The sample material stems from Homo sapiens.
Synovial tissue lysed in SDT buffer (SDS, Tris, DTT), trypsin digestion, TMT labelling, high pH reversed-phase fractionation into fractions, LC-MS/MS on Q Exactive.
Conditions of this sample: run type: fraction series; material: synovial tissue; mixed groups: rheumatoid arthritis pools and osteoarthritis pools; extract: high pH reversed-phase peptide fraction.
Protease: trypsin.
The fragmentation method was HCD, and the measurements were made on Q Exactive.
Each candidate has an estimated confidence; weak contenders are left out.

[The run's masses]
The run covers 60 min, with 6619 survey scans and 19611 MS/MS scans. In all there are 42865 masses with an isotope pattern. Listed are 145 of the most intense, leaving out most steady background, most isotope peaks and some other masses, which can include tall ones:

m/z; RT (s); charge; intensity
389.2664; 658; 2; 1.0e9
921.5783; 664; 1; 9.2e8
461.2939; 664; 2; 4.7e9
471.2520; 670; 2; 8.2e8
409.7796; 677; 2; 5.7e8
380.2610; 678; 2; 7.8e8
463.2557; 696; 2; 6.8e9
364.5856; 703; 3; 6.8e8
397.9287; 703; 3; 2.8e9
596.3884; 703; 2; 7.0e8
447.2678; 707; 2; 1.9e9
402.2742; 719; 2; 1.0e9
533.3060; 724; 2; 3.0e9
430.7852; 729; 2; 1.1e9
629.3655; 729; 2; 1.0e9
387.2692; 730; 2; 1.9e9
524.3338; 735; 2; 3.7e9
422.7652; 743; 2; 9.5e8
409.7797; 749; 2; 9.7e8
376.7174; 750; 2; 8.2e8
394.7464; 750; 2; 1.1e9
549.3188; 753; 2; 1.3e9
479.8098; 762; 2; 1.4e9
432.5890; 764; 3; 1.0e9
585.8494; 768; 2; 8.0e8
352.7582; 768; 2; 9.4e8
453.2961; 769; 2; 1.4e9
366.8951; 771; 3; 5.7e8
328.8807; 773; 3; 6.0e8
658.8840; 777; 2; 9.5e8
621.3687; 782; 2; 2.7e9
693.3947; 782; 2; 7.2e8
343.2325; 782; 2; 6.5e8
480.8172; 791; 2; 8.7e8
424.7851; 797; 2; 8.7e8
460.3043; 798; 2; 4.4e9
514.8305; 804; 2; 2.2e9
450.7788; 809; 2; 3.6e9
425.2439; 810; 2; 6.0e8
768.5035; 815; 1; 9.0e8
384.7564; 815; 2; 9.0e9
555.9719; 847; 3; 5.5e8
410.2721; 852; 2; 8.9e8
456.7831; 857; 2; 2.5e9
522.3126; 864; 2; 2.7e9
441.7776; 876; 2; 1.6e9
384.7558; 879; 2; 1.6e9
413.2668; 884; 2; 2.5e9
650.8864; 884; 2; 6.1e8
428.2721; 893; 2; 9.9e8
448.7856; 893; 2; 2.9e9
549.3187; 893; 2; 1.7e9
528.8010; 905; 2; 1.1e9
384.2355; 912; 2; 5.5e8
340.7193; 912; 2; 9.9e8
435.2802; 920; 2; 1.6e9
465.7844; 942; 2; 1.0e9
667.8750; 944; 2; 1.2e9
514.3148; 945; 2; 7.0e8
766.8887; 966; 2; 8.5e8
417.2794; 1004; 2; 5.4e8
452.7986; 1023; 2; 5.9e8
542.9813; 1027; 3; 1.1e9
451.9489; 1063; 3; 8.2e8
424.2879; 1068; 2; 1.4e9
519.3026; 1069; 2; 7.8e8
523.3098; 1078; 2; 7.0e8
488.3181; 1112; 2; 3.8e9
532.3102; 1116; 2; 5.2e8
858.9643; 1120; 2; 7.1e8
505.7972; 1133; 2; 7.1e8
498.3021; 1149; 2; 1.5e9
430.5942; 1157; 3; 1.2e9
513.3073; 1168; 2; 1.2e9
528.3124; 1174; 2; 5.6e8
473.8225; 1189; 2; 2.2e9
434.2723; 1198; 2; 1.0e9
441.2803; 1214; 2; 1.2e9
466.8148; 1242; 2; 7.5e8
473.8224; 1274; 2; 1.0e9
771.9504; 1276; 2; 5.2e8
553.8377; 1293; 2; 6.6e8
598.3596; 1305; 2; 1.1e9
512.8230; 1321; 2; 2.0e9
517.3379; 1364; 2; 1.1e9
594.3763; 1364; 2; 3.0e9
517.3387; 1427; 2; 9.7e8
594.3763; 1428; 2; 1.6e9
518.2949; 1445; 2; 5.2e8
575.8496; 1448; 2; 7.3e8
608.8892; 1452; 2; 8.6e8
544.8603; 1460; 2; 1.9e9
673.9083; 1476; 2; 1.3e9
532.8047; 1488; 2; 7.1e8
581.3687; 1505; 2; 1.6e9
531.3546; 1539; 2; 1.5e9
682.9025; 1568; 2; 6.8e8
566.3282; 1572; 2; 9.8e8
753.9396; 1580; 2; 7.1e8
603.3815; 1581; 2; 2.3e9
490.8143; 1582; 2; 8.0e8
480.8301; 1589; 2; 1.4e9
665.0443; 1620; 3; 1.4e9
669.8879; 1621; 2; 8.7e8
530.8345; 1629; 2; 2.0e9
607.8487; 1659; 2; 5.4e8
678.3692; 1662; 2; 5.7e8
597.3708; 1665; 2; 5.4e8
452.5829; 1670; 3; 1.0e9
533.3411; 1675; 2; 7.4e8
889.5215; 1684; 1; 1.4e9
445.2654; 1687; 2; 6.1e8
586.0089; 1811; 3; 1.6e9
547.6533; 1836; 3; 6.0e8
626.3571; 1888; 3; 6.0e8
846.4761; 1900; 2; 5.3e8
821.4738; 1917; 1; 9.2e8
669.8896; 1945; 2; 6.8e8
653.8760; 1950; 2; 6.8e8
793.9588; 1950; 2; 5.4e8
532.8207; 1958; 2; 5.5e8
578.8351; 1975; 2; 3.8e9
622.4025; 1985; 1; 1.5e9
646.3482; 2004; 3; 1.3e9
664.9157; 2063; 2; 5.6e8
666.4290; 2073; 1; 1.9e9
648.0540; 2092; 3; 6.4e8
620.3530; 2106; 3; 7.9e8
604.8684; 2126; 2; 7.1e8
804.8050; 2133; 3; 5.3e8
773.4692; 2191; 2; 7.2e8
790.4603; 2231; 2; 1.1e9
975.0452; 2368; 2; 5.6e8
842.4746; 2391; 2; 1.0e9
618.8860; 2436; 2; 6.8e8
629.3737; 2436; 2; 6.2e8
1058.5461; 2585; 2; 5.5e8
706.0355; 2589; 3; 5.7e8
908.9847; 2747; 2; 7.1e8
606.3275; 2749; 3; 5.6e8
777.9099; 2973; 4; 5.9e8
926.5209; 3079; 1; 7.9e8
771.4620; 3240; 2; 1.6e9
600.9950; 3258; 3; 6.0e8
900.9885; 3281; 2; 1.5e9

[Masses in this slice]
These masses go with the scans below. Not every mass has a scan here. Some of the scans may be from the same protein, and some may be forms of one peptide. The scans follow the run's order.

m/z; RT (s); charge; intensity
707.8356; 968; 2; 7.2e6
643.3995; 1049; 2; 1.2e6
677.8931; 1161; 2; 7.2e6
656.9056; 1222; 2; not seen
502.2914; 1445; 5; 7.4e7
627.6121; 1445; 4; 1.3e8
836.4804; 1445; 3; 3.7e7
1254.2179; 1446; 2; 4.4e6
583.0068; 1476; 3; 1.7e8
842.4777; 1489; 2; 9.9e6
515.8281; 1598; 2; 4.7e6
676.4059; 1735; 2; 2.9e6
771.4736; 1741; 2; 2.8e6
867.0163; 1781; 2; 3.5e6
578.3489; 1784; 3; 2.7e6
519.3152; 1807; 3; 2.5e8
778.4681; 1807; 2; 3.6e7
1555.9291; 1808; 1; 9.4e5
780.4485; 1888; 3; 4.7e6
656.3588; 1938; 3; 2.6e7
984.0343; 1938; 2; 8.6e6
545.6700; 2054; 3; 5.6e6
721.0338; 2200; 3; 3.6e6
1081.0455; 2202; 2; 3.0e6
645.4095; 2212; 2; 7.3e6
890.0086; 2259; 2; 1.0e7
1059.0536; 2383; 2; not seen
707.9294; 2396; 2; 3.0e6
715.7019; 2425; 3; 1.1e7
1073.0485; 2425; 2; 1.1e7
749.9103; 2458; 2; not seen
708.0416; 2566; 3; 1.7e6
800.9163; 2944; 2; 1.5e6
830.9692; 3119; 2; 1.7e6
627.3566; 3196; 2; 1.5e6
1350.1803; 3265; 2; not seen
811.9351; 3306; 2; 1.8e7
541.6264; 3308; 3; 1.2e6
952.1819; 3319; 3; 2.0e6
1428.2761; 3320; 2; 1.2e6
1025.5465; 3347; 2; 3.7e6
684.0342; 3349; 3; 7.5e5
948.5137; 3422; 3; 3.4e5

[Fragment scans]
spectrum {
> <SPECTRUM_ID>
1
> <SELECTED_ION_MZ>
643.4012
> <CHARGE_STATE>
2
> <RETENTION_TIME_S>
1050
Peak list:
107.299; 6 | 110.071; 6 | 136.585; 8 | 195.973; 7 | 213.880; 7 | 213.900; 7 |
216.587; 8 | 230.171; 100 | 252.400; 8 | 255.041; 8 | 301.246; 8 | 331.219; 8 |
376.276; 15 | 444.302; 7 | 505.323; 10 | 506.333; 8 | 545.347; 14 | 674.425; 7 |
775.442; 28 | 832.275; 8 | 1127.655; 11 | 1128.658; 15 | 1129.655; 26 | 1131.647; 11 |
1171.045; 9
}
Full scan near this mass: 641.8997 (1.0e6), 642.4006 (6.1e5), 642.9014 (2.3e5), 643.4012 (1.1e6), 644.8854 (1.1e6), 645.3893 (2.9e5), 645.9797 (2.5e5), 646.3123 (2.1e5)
Peak annotations: 110.071 H immonium; 230.171 tag ion; 331.219 b1+; 376.276 y1+; 444.302 b2+; 505.323 y2+; 545.347 b3+
Leading candidate: [TMT6plex]-TLTVHEK[TMT6plex] (98%)
From: WD40 repeat-containing protein SMU1 (SMU1, Q2TAY7)

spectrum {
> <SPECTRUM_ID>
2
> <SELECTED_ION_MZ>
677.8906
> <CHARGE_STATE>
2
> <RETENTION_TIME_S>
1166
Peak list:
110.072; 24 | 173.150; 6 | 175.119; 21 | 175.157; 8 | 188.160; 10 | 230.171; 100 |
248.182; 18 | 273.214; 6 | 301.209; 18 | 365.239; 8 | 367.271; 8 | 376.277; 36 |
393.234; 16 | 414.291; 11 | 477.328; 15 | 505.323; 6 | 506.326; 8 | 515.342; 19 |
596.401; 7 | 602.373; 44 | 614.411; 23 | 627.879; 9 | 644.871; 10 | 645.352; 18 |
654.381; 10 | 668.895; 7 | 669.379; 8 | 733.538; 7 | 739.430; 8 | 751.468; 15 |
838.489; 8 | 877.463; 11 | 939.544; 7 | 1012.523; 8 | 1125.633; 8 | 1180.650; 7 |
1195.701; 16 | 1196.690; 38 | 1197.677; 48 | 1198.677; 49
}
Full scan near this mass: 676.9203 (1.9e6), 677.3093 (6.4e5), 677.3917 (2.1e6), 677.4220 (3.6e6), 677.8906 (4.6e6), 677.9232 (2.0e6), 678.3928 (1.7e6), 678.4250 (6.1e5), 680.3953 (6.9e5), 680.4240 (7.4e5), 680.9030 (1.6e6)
Peak annotations: 110.072 H immonium; 175.119 y1+; 230.171 tag ion; 654.381 b4+; 669.379 precursor-NH3++; 838.489 b6+; 1012.523 y9+; 1180.650 b9+
Leading candidate: [TMT6plex]-LSSHIANVER (50%); or another sequence or form (50%)
From: Gelsolin (GSN, P06396), if the peptide is right

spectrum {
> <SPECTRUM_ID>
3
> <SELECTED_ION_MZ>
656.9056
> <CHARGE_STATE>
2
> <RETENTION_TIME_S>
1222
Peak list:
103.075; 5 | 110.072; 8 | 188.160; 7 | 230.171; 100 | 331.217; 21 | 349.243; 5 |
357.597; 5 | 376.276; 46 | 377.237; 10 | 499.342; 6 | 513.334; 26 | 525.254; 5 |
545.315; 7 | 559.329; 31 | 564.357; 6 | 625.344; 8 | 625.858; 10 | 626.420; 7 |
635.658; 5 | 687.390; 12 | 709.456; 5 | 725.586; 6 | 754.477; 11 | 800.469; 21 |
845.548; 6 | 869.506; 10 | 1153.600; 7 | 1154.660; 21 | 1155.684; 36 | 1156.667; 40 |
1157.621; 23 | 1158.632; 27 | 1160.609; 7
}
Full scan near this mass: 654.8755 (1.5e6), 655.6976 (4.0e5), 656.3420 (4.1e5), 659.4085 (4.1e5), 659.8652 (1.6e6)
Peak annotations: 110.072 H immonium; 230.171 tag ion; 331.217 b1+; 376.276 y1+; 513.334 y2+; 559.329 b3+; 626.420 y3+; 687.390 b4+; 754.477 y4+; 800.469 b5+; 869.506 y5+
Leading candidate: [TMT6plex]-TIDQIHK[TMT6plex] (99%)
From: Eukaryotic translation initiation factor 4 gamma 1 (EIF4G1, Q04637)

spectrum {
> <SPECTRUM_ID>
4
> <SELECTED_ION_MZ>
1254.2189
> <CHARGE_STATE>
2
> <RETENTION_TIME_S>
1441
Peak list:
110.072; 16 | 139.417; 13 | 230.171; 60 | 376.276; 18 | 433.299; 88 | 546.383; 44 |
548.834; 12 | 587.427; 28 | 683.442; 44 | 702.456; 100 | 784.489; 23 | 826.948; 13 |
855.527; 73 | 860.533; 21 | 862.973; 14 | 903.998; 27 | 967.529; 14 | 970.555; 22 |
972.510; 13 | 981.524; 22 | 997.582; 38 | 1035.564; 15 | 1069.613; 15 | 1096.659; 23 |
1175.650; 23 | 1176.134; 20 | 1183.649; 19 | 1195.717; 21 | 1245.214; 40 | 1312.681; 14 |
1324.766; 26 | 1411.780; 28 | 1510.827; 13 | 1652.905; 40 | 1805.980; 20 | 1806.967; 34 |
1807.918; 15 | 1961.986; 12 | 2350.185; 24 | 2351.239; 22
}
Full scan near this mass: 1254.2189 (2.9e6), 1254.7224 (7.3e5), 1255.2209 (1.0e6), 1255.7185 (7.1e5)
Peak annotations: 110.072 H immonium; 230.171 tag ion; 376.276 y1+; 433.299 y2+; 546.383 y3+; 587.427 b1+; 683.442 y4+; 702.456 b2+; 784.489 y5+; 826.948 b11++; 855.527 y6+; 860.533 b4+; 903.998 b13-H2O++; 970.555 y7+; 972.510 b14-H2O++; 981.524 b14++; 997.582 b5+; 1069.613 y8+; 1096.659 b6+; 1183.649 y9+; 1195.717 b7+; 1245.214 precursor-H2O++; 1324.766 b8+; 1411.780 y11+; 1510.827 y12+; 1652.905 b11+; 1805.980 y15+; 1806.967 b13-H2O+
Leading candidate: [TMT6plex]-K[TMT6plex]DGTHVVENVDATHIGK[TMT6plex] (99%)
From: Coagulation factor XIII A chain (F13A1, P00488)

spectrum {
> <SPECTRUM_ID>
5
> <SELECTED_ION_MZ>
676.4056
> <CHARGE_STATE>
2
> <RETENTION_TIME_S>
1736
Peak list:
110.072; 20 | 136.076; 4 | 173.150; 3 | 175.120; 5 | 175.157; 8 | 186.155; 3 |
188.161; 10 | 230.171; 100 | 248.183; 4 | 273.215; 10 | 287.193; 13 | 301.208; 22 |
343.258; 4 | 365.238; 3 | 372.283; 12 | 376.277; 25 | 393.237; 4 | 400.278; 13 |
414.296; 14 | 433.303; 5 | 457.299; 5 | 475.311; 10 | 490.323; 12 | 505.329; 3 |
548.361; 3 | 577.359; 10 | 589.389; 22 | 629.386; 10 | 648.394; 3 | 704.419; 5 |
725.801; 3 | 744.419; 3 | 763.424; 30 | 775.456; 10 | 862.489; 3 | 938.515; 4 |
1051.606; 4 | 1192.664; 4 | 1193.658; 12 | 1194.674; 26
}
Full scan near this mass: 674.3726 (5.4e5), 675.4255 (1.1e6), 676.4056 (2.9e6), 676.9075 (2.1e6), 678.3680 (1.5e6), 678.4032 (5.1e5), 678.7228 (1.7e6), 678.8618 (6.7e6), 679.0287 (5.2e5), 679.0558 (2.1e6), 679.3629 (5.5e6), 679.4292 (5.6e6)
Peak annotations: 136.076 Y immonium; 230.171 tag ion; 273.215 a1+; 301.208 b1+; 376.277 y1+; 414.296 b2+; 433.303 y2+; 490.323 y3+; 577.359 b3+; 589.389 y4+; 648.394 b4+; 704.419 y5+; 763.424 b5+; 775.456 y6+; 862.489 b6+; 938.515 y7+; 1051.606 y8+
Leading candidate: [TMT6plex]-ALYADVGGK[TMT6plex] (99%)
From: Translocon-associated protein subunit delta (SSR4, P51571)

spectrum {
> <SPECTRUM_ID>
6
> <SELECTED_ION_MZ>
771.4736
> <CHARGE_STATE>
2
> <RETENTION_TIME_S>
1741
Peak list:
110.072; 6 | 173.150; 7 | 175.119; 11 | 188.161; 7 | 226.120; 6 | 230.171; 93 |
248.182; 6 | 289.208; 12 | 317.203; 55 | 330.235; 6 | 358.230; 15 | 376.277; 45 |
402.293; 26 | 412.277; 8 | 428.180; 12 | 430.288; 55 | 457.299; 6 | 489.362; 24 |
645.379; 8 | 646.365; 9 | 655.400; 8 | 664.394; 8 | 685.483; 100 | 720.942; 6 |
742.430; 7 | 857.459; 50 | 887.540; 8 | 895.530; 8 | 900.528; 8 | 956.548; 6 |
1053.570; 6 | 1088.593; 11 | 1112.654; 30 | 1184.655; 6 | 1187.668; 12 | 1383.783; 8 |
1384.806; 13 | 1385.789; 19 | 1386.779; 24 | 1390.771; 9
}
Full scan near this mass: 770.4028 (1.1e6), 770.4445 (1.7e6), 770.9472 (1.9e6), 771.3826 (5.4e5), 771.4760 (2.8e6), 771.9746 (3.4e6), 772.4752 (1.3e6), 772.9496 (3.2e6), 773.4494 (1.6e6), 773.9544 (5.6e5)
Peak annotations: 226.120 internal-PQ; 230.171 tag ion; 289.208 a1+; 317.203 b1+; 376.277 y1+; 402.293 a2+; 412.277 b2-H2O+; 428.180 internal-PQSD; 430.288 b2+; 489.362 y2+; 655.400 b4+; 685.483 y4+; 742.430 b5+; 857.459 b6+; 887.540 y6+; 1112.654 y8+
Leading candidate: [TMT6plex]-SLPQSDPVLK[TMT6plex] (99%)
From: Glyoxalase domain-containing protein 4 (GLOD4, Q9HC38)

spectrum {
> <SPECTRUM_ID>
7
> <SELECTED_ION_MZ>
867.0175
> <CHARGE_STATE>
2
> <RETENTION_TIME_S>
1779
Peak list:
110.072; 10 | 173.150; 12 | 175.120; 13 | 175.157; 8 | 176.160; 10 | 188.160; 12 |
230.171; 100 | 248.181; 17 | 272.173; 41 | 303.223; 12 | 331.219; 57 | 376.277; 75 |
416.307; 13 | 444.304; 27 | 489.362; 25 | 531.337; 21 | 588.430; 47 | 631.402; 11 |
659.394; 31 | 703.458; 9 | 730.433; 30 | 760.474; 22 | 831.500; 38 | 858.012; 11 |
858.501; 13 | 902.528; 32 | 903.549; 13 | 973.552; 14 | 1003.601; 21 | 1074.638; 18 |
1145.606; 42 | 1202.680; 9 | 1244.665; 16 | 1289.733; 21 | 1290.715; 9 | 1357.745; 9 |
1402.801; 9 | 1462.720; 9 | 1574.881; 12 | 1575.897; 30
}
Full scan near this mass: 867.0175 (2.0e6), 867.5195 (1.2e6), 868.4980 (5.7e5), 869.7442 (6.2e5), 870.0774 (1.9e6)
Peak annotations: 230.171 tag ion; 303.223 a1+; 331.219 b1+; 376.277 y1+; 416.307 a2+; 444.304 b2+; 489.362 y2+; 531.337 b3+; 588.430 y3+; 631.402 a4+; 659.394 b4+; 703.458 y4+; 730.433 b5+; 760.474 y5+; 858.012 precursor-H2O++; 858.501 precursor-NH3++; 902.528 b7+; 973.552 b8+; 1003.601 y8+; 1074.638 y9+; 1145.606 b10+; 1202.680 y10+; 1244.665 b11+; 1289.733 y11+; 1357.745 b12+; 1402.801 y12+
Leading candidate: [TMT6plex]-TISQATAAGDVIK[TMT6plex] (99%)
From: Cytochrome b-c1 complex subunit 2, mitochondrial (UQCRC2, P22695)

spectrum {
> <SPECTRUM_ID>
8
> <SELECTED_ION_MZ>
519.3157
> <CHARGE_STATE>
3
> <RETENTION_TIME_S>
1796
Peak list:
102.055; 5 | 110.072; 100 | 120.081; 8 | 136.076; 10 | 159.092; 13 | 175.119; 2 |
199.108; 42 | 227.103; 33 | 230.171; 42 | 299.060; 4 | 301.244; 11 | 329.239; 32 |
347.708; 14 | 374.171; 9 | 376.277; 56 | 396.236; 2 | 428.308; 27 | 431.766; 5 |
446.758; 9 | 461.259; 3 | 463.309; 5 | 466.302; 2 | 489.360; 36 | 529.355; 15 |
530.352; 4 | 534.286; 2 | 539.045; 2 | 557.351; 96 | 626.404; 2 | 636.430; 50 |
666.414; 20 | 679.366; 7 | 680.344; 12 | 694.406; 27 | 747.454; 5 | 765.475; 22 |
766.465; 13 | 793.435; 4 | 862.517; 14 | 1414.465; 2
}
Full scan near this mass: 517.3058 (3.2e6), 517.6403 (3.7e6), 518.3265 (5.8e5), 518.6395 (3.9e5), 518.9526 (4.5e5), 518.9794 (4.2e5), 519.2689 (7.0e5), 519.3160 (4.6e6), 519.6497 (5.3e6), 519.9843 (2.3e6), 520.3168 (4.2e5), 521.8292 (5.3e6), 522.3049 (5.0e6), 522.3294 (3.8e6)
Peak annotations: 102.055 E immonium; 110.072 H immonium; 120.081 F immonium; 199.108 internal-PE-CO; 227.103 internal-PE; 230.171 tag ion; 301.244 a1+; 329.239 b1+; 347.708 b4++; 374.171 internal-PEF; 376.277 y1+; 396.236 b5++; 428.308 b2+; 431.766 y5++; 489.360 y2+; 529.355 a3+; 534.286 b7++; 557.351 b3+; 636.430 y3+; 666.414 a4+; 694.406 b4+; 747.454 y4-H2O+; 765.475 y4+; 862.517 y5+
Leading candidate: [TMT6plex]-VVEHPEFLK[TMT6plex] (99%)
From: Gelsolin (GSN, P06396)

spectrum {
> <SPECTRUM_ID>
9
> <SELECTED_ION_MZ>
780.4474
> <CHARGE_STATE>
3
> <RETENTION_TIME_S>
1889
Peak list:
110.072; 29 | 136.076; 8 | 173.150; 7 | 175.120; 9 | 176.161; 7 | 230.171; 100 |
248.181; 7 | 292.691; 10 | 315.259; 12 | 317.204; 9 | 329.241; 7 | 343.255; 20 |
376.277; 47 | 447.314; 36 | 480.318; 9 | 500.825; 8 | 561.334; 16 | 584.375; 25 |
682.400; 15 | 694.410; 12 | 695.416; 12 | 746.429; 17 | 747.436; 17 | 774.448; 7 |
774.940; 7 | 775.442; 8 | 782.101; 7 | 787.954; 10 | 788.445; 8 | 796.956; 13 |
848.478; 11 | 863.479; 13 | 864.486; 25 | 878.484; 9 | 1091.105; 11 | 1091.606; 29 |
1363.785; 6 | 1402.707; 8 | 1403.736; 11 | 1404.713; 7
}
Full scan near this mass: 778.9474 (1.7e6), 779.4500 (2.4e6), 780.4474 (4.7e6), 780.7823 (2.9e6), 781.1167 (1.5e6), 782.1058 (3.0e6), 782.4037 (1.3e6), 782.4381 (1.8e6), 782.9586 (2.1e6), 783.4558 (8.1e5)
Peak annotations: 110.072 H immonium; 136.076 Y immonium; 230.171 tag ion; 292.691 y3++; 315.259 a1+; 343.255 b1+; 376.277 y1+; 447.314 y2+; 561.334 b5++; 584.375 y3+; 682.400 b7++; 746.429 b8++; 747.436 y4+; 774.448 precursor-H2O+++; 787.954 b9-H2O++; 788.445 b9-NH3++; 796.956 b9++; 848.478 y5+; 878.484 b10++; 1363.785 b7+
Leading candidate: [TMT6plex]-LYK[TMT6plex]EELEQTYHAK[TMT6plex] (99%)
From: Lamin-B1 (LMNB1, P20700)

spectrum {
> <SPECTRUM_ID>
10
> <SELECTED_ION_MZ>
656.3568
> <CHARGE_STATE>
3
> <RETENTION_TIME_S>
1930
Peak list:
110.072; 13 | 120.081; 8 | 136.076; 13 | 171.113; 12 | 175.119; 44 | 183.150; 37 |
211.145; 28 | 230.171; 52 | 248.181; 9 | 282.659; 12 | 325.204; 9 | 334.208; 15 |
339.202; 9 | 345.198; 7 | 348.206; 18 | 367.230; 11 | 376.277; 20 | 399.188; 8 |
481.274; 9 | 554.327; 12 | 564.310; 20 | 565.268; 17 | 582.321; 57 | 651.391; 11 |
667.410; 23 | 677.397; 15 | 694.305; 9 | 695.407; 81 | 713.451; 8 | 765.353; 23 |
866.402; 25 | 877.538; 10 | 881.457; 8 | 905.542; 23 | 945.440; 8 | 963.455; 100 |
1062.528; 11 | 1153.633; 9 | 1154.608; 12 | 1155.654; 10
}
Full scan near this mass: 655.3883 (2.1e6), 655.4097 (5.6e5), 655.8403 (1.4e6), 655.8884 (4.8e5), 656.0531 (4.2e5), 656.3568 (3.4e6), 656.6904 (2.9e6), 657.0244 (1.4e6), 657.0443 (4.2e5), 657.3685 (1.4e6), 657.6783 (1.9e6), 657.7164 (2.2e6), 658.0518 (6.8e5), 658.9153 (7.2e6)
Peak annotations: 110.072 H immonium; 120.081 F immonium; 175.119 y1+; 183.150 internal-IP-CO; 211.145 internal-IP; 230.171 tag ion; 282.659 b4-H2O++; 339.202 b5-H2O++; 348.206 b5++; 367.230 b1+; 399.188 internal-PTAE; 481.274 b3+; 554.327 a4+; 564.310 b4-H2O+; 565.268 y4+; 582.321 b4+; 667.410 a5+; 677.397 b5-H2O+; 695.407 b5+; 765.353 y6+; 866.402 y7+; 905.542 b7+; 945.440 y8-H2O+; 963.455 y8+; 1062.528 y9+
Leading candidate: [TMT6plex]-HGGTIPIVPTAEFQDR (99%)
From: Glutamate dehydrogenase 1, mitochondrial (GLUD1, P00367)

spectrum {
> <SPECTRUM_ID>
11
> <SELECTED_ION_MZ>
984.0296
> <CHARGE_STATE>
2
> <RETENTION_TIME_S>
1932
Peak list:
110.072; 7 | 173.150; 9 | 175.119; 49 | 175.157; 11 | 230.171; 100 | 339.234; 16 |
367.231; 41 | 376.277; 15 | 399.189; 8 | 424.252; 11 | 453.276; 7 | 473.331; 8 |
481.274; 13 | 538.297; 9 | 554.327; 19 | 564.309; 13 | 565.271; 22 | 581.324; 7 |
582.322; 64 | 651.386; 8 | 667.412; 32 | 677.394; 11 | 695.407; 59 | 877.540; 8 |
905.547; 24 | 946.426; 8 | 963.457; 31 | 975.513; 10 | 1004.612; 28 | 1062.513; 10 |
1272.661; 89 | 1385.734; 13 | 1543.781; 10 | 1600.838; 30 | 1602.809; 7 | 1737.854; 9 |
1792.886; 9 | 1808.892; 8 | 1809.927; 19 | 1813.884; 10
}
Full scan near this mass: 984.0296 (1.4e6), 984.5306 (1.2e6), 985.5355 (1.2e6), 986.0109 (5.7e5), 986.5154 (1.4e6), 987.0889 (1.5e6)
Same neutral mass as scan 10, in a different charge state and at about the same time. Shared peaks include that scan's b1+, b3+, b4+, b5+, b7+, y1+, y4+ and y8+.
Peak annotations: 110.072 H immonium; 175.119 y1+; 230.171 tag ion; 339.234 a1+; 367.231 b1+; 399.189 internal-PTAE; 424.252 b2+; 453.276 a3+; 481.274 b3+; 554.327 a4+; 564.309 b4-H2O+; 565.271 y4+; 582.322 b4+; 667.412 a5+; 677.394 b5-H2O+; 695.407 b5+; 905.547 b7+; 946.426 y8-NH3+; 963.457 y8+; 975.513 precursor-NH3++; 1004.612 b8+; 1272.661 y11+; 1385.734 y12+; 1600.838 y15+
Leading candidate: [TMT6plex]-HGGTIPIVPTAEFQDR (99%)
From: Glutamate dehydrogenase 1, mitochondrial (GLUD1, P00367)

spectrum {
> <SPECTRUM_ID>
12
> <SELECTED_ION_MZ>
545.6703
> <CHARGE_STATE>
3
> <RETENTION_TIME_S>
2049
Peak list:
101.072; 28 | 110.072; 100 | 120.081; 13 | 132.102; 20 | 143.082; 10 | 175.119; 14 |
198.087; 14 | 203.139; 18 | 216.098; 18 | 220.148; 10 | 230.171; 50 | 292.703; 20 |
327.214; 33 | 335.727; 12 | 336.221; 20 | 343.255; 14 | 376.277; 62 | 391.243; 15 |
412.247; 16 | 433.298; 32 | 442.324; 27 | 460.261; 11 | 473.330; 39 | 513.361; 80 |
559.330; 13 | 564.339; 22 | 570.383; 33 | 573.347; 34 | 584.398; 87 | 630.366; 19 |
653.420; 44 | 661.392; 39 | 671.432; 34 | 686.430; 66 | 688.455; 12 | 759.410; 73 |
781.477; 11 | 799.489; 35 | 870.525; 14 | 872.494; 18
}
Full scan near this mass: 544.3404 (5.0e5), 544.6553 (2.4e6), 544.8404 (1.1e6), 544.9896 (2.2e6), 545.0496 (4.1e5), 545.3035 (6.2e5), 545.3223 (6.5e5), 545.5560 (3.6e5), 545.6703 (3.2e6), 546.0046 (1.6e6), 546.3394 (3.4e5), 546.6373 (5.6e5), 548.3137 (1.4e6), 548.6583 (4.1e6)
Peak annotations: 110.072 H immonium; 230.171 tag ion; 376.277 y1+; 412.247 b5++; 460.261 b2+; 473.330 y2+; 570.383 y3+; 573.347 b3+; 630.366 b9++; 686.430 b4+
Leading candidate: [TMT6plex]-ETLLHLEPPK[TMT6plex] (99%)
From: HLA class I histocompatibility antigen, alpha chain E (HLA-E, P13747)

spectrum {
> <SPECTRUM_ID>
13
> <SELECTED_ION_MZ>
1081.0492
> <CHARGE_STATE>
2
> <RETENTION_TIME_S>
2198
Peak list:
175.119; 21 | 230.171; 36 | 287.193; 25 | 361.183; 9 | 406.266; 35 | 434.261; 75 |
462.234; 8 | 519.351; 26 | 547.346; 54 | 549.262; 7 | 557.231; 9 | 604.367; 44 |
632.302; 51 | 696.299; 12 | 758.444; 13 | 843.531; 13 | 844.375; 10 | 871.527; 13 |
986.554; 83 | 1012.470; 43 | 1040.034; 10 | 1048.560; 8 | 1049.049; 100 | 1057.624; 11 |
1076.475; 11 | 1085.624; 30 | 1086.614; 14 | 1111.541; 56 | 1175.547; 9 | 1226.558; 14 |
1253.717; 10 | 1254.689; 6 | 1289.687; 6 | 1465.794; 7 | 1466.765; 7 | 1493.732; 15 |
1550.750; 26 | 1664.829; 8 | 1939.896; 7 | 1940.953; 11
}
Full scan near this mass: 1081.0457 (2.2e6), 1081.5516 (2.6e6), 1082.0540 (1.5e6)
Peak annotations: 175.119 y1+; 230.171 tag ion; 287.193 b1+; 361.183 y3+; 406.266 a2+; 434.261 b2+; 462.234 y4+; 519.351 a3+; 547.346 b3+; 549.262 y5+; 604.367 b4+; 632.302 y6-CH4SO+; 696.299 y6+; 758.444 b6+; 843.531 a7+; 871.527 b7+; 986.554 b8+; 1012.470 y10-CH4SO+; 1049.049 precursor-CH4SO++; 1057.624 a9+; 1076.475 y10+; 1085.624 b9+; 1111.541 y11-CH4SO+; 1175.547 y11+; 1253.717 b11+; 1465.794 b13+; 1493.732 y15-CH4SO+; 1550.750 y16-CH4SO+
Leading candidate: [TMT6plex]-GFIGPGIDVPAPDM[Oxidation]STGER (99%)
From: Glutamate dehydrogenase 1, mitochondrial (GLUD1, P00367)

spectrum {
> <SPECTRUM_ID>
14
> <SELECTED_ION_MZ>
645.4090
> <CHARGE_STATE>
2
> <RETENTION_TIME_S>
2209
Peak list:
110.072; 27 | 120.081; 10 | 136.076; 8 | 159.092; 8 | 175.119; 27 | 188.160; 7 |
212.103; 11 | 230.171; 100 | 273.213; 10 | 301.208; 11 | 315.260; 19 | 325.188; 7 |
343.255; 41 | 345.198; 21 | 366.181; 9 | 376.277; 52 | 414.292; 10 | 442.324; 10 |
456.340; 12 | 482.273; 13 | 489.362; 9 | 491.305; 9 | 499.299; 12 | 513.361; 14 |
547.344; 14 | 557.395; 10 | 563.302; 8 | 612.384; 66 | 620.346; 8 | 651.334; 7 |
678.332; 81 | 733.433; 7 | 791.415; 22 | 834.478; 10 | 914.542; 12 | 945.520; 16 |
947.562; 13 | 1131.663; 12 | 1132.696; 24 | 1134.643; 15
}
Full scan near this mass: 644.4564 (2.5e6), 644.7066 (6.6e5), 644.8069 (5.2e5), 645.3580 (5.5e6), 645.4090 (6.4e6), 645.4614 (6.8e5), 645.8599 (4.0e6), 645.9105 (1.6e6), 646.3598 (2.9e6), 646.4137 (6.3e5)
Peak annotations: 230.171 tag ion; 315.260 a1+; 343.255 b1+; 376.277 y1+; 456.340 b2+; 491.305 y2+; 620.346 y3+; 733.433 y4+; 834.478 y5+; 914.542 b6+; 947.562 y6+
Leading candidate: [TMT6plex]-LLTLEDK[TMT6plex] (99%)
From: Tyrosine-protein kinase SYK (SYK, P43405)

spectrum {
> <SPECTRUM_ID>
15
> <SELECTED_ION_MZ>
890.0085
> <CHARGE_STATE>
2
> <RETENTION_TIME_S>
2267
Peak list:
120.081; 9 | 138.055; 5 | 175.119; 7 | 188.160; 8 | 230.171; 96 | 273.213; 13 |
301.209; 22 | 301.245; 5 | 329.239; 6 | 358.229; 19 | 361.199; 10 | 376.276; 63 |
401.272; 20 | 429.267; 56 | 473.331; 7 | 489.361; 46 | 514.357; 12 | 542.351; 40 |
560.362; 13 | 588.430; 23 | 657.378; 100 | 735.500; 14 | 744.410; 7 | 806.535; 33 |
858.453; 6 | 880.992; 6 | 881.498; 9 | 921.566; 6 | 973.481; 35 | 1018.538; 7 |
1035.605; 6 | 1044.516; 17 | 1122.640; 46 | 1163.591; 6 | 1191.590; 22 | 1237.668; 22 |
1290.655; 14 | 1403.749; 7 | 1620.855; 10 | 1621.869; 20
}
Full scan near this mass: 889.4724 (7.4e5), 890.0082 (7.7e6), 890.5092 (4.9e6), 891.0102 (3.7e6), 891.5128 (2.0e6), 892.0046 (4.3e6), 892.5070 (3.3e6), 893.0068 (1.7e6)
Peak annotations: 120.081 F immonium; 230.171 tag ion; 273.213 a1+; 301.209 b1+; 358.229 b2+; 376.276 y1+; 401.272 a3+; 429.267 b3+; 489.361 y2+; 514.357 a4+; 542.351 b4+; 588.430 y3+; 657.378 b5+; 735.500 y4+; 744.410 b6+; 806.535 y5+; 858.453 b7+; 881.498 precursor-NH3++; 921.566 y6+; 973.481 b8+; 1035.605 y7+; 1044.516 b9+; 1122.640 y8+; 1163.591 a10+; 1191.590 b10+; 1237.668 y9+; 1290.655 b11+; 1403.749 b12+
Leading candidate: [TMT6plex]-AGALN[Deamidated]SNDAFVLK[TMT6plex] (99%)
From: Gelsolin (GSN, P06396)

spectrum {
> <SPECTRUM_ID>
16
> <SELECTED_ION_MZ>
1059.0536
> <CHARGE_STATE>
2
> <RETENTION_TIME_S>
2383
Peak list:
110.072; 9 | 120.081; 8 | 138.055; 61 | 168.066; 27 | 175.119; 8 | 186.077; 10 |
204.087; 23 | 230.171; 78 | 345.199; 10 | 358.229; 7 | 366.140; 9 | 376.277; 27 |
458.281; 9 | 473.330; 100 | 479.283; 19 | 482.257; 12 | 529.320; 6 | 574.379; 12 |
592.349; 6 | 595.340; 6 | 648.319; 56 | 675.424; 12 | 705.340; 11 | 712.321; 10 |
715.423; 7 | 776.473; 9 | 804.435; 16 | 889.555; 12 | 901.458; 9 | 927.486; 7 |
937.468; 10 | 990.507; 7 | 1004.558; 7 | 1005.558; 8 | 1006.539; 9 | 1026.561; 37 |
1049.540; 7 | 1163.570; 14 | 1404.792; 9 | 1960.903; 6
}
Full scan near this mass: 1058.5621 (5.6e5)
Peak annotations: 110.072 H immonium; 120.081 F immonium; 230.171 tag ion; 345.199 b1+; 376.277 y1+; 482.257 b2+; 592.349 y3+; 595.340 b3+; 804.435 y5+; 927.486 b6+; 990.507 y6+; 1026.561 b7+
Leading candidate: [TMT6plex]-DHLGFQVTWPDESK[TMT6plex] (90%)
From: Carboxypeptidase N subunit 2 (CPN2, P22792)

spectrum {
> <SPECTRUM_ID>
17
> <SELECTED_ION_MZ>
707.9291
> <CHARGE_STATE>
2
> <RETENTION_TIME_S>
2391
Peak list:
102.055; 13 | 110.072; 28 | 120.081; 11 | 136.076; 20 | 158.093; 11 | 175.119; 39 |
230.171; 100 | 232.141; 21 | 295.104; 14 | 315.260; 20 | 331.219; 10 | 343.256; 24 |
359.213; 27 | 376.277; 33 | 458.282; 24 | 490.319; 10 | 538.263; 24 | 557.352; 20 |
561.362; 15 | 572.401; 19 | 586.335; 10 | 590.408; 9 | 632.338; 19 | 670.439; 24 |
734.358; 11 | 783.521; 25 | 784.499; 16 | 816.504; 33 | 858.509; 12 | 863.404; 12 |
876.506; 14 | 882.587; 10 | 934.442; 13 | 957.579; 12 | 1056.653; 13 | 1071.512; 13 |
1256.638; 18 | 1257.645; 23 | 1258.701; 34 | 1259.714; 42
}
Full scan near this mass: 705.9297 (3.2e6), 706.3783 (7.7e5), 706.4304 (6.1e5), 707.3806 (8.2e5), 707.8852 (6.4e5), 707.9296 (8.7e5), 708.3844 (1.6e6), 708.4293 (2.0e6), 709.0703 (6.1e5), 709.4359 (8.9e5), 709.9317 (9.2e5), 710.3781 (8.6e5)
Peak annotations: 102.055 E immonium; 158.093 y1-NH3+; 175.119 y1+; 230.171 tag ion; 232.141 y2+; 331.219 a1+; 359.213 b1+; 458.282 b2+; 557.352 b3+; 632.338 y6+; 670.439 b4+; 783.521 b5+; 858.509 y8+; 882.587 b6+; 957.579 y9+; 1056.653 y10+
Leading candidate: [TMT6plex]-EVVLLVATEGR (99%)
From: Aggrecan core protein (ACAN, P16112)

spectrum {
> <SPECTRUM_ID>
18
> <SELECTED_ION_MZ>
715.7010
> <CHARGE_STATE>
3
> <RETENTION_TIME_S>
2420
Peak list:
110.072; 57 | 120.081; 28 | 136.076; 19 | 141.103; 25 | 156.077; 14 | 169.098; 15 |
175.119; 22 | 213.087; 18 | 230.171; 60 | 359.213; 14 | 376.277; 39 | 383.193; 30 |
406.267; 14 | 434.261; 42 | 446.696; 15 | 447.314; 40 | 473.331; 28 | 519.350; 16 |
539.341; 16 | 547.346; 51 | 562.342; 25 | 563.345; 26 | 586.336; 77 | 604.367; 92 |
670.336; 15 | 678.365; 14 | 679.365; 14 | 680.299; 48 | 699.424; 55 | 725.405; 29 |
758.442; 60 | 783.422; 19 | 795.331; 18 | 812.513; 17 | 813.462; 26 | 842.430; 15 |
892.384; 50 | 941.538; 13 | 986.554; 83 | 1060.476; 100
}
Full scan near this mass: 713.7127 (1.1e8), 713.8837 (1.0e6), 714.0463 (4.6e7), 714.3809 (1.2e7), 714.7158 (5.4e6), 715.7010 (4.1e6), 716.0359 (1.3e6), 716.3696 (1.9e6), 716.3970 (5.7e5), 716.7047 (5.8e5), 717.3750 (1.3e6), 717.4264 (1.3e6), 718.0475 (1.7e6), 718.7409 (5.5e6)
Against scan 13, the neutral mass is about 16.00 Da lighter. Recurring here: that scan's b2+, b3+, b4+, b6+, b8+ and y1+. Shifted by that mass: that scan's y6+ to 680.299, y10+ to 1060.476.
Peak annotations: 120.081 F immonium; 141.103 internal-PA-CO; 169.098 internal-PA; 175.119 y1+; 213.087 internal-PD; 230.171 tag ion; 383.193 internal-PGID; 406.267 a2+; 434.261 b2+; 446.696 y8++; 519.350 a3+; 547.346 b3+; 604.367 b4+; 680.299 y6+; 758.442 b6+; 795.331 y7+; 892.384 y8+; 986.554 b8+; 1060.476 y10+
Leading candidate: [TMT6plex]-GFIGPGIDVPAPDMSTGER (99%)
From: Glutamate dehydrogenase 1, mitochondrial (GLUD1, P00367)

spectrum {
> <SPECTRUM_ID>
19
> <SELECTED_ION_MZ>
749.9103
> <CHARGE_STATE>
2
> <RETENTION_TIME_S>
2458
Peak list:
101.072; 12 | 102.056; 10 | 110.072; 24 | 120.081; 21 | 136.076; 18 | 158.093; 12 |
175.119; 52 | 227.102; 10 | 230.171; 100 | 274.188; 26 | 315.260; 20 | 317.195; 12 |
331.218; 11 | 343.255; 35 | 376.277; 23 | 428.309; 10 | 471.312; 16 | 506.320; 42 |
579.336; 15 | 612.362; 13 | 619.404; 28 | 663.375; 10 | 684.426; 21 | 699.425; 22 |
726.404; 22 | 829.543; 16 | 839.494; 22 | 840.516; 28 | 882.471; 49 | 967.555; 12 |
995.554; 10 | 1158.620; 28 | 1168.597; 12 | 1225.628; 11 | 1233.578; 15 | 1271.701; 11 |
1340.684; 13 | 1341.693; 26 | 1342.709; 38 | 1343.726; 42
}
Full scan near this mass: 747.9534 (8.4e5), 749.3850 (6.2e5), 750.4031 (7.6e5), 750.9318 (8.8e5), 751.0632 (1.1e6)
Peak annotations: 101.072 Q immonium; 102.056 E immonium; 120.081 F immonium; 158.093 y1-NH3+; 175.119 y1+; 230.171 tag ion; 274.188 y2+; 331.218 b1+; 579.336 b3+; 726.404 b4+; 839.494 b5+; 967.555 b6+; 1168.597 y9+; 1225.628 b8+
Leading candidate: [TMT6plex]-TFTFLQEEVR (99%)
From: V-type proton ATPase 116 kDa subunit a 3 (TCIRG1, Q13488)

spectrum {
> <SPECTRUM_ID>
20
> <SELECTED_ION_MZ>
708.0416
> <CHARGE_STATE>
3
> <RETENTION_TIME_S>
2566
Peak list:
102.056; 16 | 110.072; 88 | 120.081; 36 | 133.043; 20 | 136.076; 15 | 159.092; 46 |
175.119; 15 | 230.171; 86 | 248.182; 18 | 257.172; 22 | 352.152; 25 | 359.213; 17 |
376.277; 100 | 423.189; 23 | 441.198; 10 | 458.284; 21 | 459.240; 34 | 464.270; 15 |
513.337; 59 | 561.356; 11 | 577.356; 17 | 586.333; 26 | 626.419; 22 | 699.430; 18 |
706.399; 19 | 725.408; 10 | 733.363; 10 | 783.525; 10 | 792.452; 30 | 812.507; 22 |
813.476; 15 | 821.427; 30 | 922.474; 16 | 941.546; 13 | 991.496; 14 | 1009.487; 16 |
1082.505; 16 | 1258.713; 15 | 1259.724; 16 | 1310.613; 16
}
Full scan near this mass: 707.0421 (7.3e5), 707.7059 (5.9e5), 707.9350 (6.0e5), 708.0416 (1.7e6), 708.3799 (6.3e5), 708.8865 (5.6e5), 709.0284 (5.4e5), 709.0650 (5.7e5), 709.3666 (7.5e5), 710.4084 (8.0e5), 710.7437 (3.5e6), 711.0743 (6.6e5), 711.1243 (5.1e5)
Peak annotations: 102.056 E immonium; 110.072 H immonium; 133.043 C(cam) immonium; 136.076 Y immonium; 159.092 W immonium; 230.171 tag ion; 257.172 y2++; 376.277 y1+; 464.270 b2+; 513.337 y2+; 577.356 b3+; 626.419 y3+; 706.399 b4+; 812.507 y4+; 821.427 b5+; 922.474 b6+; 941.546 y5+; 1082.505 b7+; 1310.613 b9+
Leading candidate: [TMT6plex]-AYLEDTC[Carbamidomethyl]VEWLHK[TMT6plex] (99%)
From: HLA class I histocompatibility antigen, alpha chain E (HLA-E, P13747)

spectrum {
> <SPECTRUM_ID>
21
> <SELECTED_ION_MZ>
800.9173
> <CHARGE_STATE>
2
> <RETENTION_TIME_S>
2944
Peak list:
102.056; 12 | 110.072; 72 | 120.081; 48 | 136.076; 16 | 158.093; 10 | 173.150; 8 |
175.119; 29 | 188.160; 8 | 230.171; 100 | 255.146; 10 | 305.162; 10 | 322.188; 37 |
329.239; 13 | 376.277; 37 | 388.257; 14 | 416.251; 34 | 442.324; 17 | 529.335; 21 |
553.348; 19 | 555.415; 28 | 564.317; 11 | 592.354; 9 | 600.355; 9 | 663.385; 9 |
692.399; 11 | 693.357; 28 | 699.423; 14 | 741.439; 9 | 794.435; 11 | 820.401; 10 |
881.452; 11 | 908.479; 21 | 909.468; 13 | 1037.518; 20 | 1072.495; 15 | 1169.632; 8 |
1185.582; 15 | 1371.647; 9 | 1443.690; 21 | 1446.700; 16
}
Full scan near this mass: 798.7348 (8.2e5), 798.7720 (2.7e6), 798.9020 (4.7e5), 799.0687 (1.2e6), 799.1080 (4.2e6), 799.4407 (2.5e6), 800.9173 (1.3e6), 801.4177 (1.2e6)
Peak annotations: 102.056 E immonium; 120.081 F immonium; 136.076 Y immonium; 158.093 y1-NH3+; 175.119 y1+; 230.171 tag ion; 305.162 y2-NH3+; 322.188 y2+; 388.257 a1+; 416.251 b1+; 529.335 b2+; 564.317 y4+; 692.399 b3+; 693.357 y5+; 908.479 b5+; 1037.518 b6+; 1072.495 y8+; 1185.582 y9+
Leading candidate: [TMT6plex]-WIYTDELEFR (99%)
From: Rabankyrin-5 (ANKFY1, Q9P2R3)

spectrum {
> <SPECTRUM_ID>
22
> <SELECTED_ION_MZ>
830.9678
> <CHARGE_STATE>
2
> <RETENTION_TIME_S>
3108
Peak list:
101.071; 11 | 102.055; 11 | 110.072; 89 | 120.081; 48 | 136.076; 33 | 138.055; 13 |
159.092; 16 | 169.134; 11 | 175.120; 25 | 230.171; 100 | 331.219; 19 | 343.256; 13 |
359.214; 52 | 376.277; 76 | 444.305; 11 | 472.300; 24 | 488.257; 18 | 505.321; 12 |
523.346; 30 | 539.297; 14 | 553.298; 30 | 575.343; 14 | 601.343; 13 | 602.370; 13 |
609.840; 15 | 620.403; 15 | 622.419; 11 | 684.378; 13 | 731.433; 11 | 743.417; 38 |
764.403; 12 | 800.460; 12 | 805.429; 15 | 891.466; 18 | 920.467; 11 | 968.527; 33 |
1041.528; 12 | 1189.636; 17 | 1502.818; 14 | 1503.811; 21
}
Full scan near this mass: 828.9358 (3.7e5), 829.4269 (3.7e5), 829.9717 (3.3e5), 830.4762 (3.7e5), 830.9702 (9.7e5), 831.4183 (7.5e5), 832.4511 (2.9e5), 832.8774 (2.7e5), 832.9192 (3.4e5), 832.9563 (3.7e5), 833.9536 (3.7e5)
Peak annotations: 102.055 E immonium; 230.171 tag ion; 331.219 a1+; 359.214 b1+; 376.277 y1+; 444.305 a2+; 472.300 b2+; 620.403 y3+; 684.378 b4+; 1041.528 b7+; 1189.636 y8+
Leading candidate: [TMT6plex]-ELPDLEDLMK[TMT6plex] (99%)
From: Glyoxalase domain-containing protein 4 (GLOD4, Q9HC38)

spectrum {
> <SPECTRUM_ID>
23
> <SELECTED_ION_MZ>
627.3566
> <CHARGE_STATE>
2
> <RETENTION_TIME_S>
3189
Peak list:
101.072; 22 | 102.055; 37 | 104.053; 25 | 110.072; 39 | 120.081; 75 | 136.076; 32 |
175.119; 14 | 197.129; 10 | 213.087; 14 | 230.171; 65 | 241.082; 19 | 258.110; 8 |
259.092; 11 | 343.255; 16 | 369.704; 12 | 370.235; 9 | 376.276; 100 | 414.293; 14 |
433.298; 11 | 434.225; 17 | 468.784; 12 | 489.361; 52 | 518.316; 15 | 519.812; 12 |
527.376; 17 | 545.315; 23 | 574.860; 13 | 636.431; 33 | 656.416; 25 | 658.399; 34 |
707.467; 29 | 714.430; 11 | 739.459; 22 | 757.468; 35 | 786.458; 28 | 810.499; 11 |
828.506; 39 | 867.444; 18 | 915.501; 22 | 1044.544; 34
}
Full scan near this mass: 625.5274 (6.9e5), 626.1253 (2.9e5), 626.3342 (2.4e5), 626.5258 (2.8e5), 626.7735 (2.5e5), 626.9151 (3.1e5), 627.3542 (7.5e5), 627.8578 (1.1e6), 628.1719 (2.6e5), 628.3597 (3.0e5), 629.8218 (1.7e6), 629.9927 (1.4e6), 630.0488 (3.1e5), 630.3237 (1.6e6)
Peak annotations: 102.055 E immonium; 104.053 M immonium; 136.076 Y immonium; 230.171 tag ion; 343.255 b1+; 414.293 b2+; 527.376 b3+; 656.416 b4+; 739.459 b5-H2O+; 757.468 b5+; 810.499 b6-H2O+; 828.506 b6+
Leading candidate: [TMT6plex]-LALETALMY (99%)
From: Coagulation factor XIII A chain (F13A1, P00488)

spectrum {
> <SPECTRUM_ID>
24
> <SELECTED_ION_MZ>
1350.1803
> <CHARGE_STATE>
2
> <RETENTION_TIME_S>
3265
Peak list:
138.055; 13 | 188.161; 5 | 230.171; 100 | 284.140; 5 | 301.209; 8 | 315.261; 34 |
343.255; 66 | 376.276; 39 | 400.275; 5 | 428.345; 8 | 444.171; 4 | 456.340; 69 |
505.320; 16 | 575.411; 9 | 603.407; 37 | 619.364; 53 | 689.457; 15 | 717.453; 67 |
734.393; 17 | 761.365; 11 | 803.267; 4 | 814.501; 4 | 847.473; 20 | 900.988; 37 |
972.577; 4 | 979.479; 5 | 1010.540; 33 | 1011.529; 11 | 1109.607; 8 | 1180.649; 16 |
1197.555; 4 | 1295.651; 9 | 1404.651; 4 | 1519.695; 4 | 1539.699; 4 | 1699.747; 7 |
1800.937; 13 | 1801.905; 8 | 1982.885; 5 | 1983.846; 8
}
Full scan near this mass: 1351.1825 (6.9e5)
Peak annotations: 230.171 tag ion; 284.140 internal-PW; 315.261 a1+; 343.255 b1+; 376.276 y1+; 428.345 a2+; 444.171 internal-PWC[Carbamidomethyl]; 456.340 b2+; 505.320 y2+; 575.411 a3+; 603.407 b3+; 619.364 y3+; 689.457 a4+; 717.453 b4+; 734.393 y4+; 761.365 y11-H2O++; 803.267 internal-PWC[Carbamidomethyl]EDD; 814.501 b5+; 847.473 y5+; 1010.540 y6+; 1109.607 y7+; 1180.649 y8+
Leading candidate: [TMT6plex]-ILFNPWC[Carbamidomethyl]EDDAVYLDNEK[TMT6plex] (99%)
From: Coagulation factor XIII A chain (F13A1, P00488)

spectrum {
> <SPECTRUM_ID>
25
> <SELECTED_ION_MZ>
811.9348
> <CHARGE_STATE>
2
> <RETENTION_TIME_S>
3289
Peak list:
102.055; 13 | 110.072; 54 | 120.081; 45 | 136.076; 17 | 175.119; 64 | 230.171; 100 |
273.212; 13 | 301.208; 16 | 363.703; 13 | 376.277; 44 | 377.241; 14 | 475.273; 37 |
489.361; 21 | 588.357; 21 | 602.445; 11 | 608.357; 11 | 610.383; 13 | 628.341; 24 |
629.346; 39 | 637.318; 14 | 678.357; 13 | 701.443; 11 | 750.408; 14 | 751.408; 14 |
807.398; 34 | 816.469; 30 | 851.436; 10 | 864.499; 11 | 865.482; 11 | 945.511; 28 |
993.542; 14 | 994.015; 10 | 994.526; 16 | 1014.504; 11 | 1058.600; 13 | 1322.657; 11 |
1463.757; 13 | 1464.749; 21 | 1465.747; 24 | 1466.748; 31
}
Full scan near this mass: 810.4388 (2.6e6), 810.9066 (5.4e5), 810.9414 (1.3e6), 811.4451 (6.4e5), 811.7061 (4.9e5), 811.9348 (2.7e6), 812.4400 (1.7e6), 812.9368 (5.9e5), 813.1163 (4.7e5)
Peak annotations: 102.055 E immonium; 120.081 F immonium; 175.119 y1+; 230.171 tag ion; 273.212 a1+; 301.208 b1+; 475.273 b3+; 588.357 b4+; 678.357 y5+; 701.443 b5+; 807.398 y6+; 816.469 b6+; 945.511 b7+; 1058.600 b8+; 1322.657 y11+
Leading candidate: [TMT6plex]-ASSIIDELFQDR (99%)
From: Clusterin (CLU, P10909)

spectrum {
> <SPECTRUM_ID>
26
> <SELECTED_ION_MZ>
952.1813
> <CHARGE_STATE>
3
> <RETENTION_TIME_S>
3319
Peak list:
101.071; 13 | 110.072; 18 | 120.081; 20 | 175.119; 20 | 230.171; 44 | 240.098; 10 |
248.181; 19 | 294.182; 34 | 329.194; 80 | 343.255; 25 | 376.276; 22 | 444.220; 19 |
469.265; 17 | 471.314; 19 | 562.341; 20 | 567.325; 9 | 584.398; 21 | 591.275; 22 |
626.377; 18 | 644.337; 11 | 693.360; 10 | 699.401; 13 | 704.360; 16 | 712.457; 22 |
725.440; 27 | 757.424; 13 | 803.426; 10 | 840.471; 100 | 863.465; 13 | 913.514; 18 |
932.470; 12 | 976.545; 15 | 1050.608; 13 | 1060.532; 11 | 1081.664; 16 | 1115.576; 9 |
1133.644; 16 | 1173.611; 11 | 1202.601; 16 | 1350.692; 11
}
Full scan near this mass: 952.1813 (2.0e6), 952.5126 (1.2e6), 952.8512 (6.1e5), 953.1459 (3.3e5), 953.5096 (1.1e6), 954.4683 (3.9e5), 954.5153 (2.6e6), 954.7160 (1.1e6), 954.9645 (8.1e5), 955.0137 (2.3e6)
Peak annotations: 101.071 Q immonium; 175.119 y1+; 230.171 tag ion; 343.255 b1+; 471.314 b3+; 584.398 b4+; 591.275 y5+; 704.360 y6+; 712.457 b5+; 803.426 y7+; 932.470 y8+; 1060.532 y9+; 1081.664 b8+; 1173.611 y10+
Leading candidate: [TMT6plex]-LGALQQLQQQSQELQEVLGETER (99%)
From: V-type proton ATPase 116 kDa subunit a 3 (TCIRG1, Q13488)

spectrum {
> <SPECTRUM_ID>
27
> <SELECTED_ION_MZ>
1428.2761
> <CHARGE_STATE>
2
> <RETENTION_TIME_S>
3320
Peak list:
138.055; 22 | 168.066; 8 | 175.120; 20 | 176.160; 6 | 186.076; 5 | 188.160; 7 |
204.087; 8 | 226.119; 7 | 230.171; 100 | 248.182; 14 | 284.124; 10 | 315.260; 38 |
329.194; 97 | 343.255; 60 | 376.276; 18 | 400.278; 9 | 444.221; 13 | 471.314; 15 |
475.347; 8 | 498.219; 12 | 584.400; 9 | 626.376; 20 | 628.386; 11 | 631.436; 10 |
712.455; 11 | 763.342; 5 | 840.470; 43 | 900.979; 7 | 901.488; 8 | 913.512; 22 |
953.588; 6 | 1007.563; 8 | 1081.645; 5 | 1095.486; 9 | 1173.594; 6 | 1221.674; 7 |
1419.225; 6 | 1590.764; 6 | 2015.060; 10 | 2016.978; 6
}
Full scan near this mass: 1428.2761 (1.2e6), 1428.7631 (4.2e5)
Peak annotations: 175.120 y1+; 230.171 tag ion; 315.260 a1+; 343.255 b1+; 400.278 b2+; 471.314 b3+; 584.400 b4+; 712.455 b5+; 953.588 b7+; 1081.645 b8+; 1173.594 y10+; 1419.225 precursor-NH3++
Leading candidate: [TMT6plex]-LGALQQLQQQSQELQEVLGETER picked at isotope +1 (85%); or another sequence or form (15%)
From: V-type proton ATPase 116 kDa subunit a 3 (TCIRG1, Q13488)

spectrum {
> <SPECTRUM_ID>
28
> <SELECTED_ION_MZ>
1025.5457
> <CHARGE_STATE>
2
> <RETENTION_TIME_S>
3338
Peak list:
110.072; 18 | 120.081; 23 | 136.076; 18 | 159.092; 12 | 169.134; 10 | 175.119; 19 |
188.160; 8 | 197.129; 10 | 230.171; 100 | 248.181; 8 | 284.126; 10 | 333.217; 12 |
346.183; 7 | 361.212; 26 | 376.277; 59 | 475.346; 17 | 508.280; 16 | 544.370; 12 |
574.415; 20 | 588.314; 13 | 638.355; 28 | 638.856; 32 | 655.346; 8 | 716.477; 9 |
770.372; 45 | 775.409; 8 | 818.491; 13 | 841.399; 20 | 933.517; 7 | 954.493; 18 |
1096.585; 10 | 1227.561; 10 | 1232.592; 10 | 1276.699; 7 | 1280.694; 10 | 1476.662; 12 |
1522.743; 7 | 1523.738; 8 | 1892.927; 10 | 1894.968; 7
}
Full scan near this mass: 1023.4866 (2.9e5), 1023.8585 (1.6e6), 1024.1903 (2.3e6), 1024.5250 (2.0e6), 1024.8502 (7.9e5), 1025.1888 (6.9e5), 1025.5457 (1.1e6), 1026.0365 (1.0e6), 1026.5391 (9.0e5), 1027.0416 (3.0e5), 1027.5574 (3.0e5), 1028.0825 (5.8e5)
Peak annotations: 120.081 F immonium; 136.076 Y immonium; 230.171 tag ion; 333.217 a1+; 361.212 b1+; 376.277 y1+; 475.346 y2+; 508.280 b2+; 574.415 y3+; 655.346 b3+; 770.372 b4+; 818.491 y5+; 841.399 b5+; 933.517 y6+; 954.493 b6+; 1096.585 y7+; 1232.592 b8+; 1280.694 y9+; 1476.662 b10+
Leading candidate: [TMT6plex]-MFFDALYDEDVVK[TMT6plex] (90%)
From: Eukaryotic translation initiation factor 4 gamma 1 (EIF4G1, Q04637)

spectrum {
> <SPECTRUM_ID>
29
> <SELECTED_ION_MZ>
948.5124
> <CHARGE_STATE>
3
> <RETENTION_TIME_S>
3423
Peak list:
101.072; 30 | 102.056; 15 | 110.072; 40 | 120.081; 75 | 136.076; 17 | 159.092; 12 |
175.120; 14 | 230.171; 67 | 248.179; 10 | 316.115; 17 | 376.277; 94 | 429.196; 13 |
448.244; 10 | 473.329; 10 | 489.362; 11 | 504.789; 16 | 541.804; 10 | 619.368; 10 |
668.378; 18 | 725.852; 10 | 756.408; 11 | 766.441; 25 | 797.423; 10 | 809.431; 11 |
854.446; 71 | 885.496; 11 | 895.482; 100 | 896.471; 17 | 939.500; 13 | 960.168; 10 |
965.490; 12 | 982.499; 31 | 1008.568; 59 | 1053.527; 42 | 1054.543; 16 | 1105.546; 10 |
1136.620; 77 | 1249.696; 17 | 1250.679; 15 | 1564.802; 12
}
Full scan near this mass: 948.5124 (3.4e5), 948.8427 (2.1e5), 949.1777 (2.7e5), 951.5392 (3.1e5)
Peak annotations: 101.072 Q immonium; 102.056 E immonium; 120.081 F immonium; 136.076 Y immonium; 230.171 tag ion; 316.115 internal-GEE; 376.277 y1+; 429.196 internal-LGEE; 619.368 b3-H2O+; 668.378 y3+; 766.441 b4+; 797.423 y4+; 854.446 y5+; 895.482 b5+; 965.490 y6-NH3+; 982.499 y6+; 1008.568 b6+; 1053.527 y7+; 1136.620 b7+; 1249.696 b8+; 1564.802 b11+
Leading candidate: [TMT6plex]-FFLEEIQLGEELLAQGEYEK[TMT6plex] (99%)
From: Mitochondrial import receptor subunit TOM20 homolog (TOMM20, Q15388)

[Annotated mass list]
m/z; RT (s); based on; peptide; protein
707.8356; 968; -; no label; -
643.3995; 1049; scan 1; [TMT6plex]-TLTVHEK[TMT6plex]; SMU1
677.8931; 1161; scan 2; [TMT6plex]-LSSHIANVER (uncertain); GSN, if the peptide is right
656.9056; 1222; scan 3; [TMT6plex]-TIDQIHK[TMT6plex]; EIF4G1
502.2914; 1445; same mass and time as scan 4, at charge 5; [TMT6plex]-K[TMT6plex]DGTHVVENVDATHIGK[TMT6plex]; F13A1
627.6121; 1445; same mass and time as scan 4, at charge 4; [TMT6plex]-K[TMT6plex]DGTHVVENVDATHIGK[TMT6plex]; F13A1
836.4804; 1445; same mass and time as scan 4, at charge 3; [TMT6plex]-K[TMT6plex]DGTHVVENVDATHIGK[TMT6plex]; F13A1
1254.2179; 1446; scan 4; [TMT6plex]-K[TMT6plex]DGTHVVENVDATHIGK[TMT6plex]; F13A1
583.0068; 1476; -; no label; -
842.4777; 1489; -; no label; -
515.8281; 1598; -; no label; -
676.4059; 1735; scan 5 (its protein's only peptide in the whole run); [TMT6plex]-ALYADVGGK[TMT6plex]; SSR4 (rests on one peptide)
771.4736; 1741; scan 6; [TMT6plex]-SLPQSDPVLK[TMT6plex]; GLOD4
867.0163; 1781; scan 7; [TMT6plex]-TISQATAAGDVIK[TMT6plex]; UQCRC2
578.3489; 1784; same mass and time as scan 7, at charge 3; [TMT6plex]-TISQATAAGDVIK[TMT6plex]; UQCRC2
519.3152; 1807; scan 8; [TMT6plex]-VVEHPEFLK[TMT6plex]; GSN
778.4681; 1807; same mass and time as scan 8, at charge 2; [TMT6plex]-VVEHPEFLK[TMT6plex]; GSN
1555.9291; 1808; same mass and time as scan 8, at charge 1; [TMT6plex]-VVEHPEFLK[TMT6plex]; GSN
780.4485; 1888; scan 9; [TMT6plex]-LYK[TMT6plex]EELEQTYHAK[TMT6plex]; LMNB1
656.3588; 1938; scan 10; [TMT6plex]-HGGTIPIVPTAEFQDR; GLUD1
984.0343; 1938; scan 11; [TMT6plex]-HGGTIPIVPTAEFQDR; GLUD1
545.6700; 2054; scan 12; [TMT6plex]-ETLLHLEPPK[TMT6plex]; HLA-E
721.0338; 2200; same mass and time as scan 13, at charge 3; [TMT6plex]-GFIGPGIDVPAPDM[Oxidation]STGER; GLUD1
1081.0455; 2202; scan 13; [TMT6plex]-GFIGPGIDVPAPDM[Oxidation]STGER; GLUD1
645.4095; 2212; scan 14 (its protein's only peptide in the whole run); [TMT6plex]-LLTLEDK[TMT6plex]; SYK (rests on one peptide)
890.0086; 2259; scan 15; [TMT6plex]-AGALN[Deamidated]SNDAFVLK[TMT6plex]; GSN
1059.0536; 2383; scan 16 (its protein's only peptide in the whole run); [TMT6plex]-DHLGFQVTWPDESK[TMT6plex]; CPN2 (rests on one peptide)
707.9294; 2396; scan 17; [TMT6plex]-EVVLLVATEGR; ACAN
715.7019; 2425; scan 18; [TMT6plex]-GFIGPGIDVPAPDMSTGER; GLUD1
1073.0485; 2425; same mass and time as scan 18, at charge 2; [TMT6plex]-GFIGPGIDVPAPDMSTGER; GLUD1
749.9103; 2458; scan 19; [TMT6plex]-TFTFLQEEVR; TCIRG1
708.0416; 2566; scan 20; [TMT6plex]-AYLEDTC[Carbamidomethyl]VEWLHK[TMT6plex]; HLA-E
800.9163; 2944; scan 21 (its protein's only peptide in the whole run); [TMT6plex]-WIYTDELEFR; ANKFY1 (rests on one peptide)
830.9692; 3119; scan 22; [TMT6plex]-ELPDLEDLMK[TMT6plex]; GLOD4
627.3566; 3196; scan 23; [TMT6plex]-LALETALMY; F13A1
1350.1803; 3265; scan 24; [TMT6plex]-ILFNPWC[Carbamidomethyl]EDDAVYLDNEK[TMT6plex]; F13A1
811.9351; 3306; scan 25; [TMT6plex]-ASSIIDELFQDR; CLU
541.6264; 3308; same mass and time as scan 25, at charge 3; [TMT6plex]-ASSIIDELFQDR; CLU
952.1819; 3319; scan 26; [TMT6plex]-LGALQQLQQQSQELQEVLGETER; TCIRG1
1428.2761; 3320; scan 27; [TMT6plex]-LGALQQLQQQSQELQEVLGETER picked at isotope +1; TCIRG1
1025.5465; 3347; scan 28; [TMT6plex]-MFFDALYDEDVVK[TMT6plex]; EIF4G1
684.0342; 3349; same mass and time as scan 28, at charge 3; [TMT6plex]-MFFDALYDEDVVK[TMT6plex]; EIF4G1
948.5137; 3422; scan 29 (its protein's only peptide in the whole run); [TMT6plex]-FFLEEIQLGEELLAQGEYEK[TMT6plex]; TOMM20 (rests on one peptide)

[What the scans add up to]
- Scans 3 and 28: 2 peptides of Eukaryotic translation initiation factor 4 gamma 1 (EIF4G1, Q04637). These scans cover residues 1001-1007 and 1544-1556 of its 1599 residues.
- Scans 4, 23 and 24: 3 peptides of Coagulation factor XIII A chain (F13A1, P00488). These scans cover residues 183-200, 447-463 and 493-501 of its 732 residues.
- Scans 6 and 22: 2 peptides of Glyoxalase domain-containing protein 4 (GLOD4, Q9HC38). These scans cover residues 146-155 and 225-234 of its 313 residues.
- Scans 8 and 15: 2 peptides of Gelsolin (GSN, P06396). These scans cover residues 53-61 and 585-597 of its 782 residues. Scan 2 may belong here too.
- Scans 10, 11, 13 and 18: 2 peptides of Glutamate dehydrogenase 1, mitochondrial (GLUD1, P00367). These scans cover residues 213-231 and 481-496 of its 558 residues.
- Scans 12 and 20: 2 peptides of HLA class I histocompatibility antigen, alpha chain E (HLA-E, P13747). These scans cover residues 179-191 and 198-207 of its 358 residues.
- Scans 19, 26 and 27: 2 peptides of V-type proton ATPase 116 kDa subunit a 3 (TCIRG1, Q13488). These scans cover residues 64-73 and 254-276 of its 830 residues.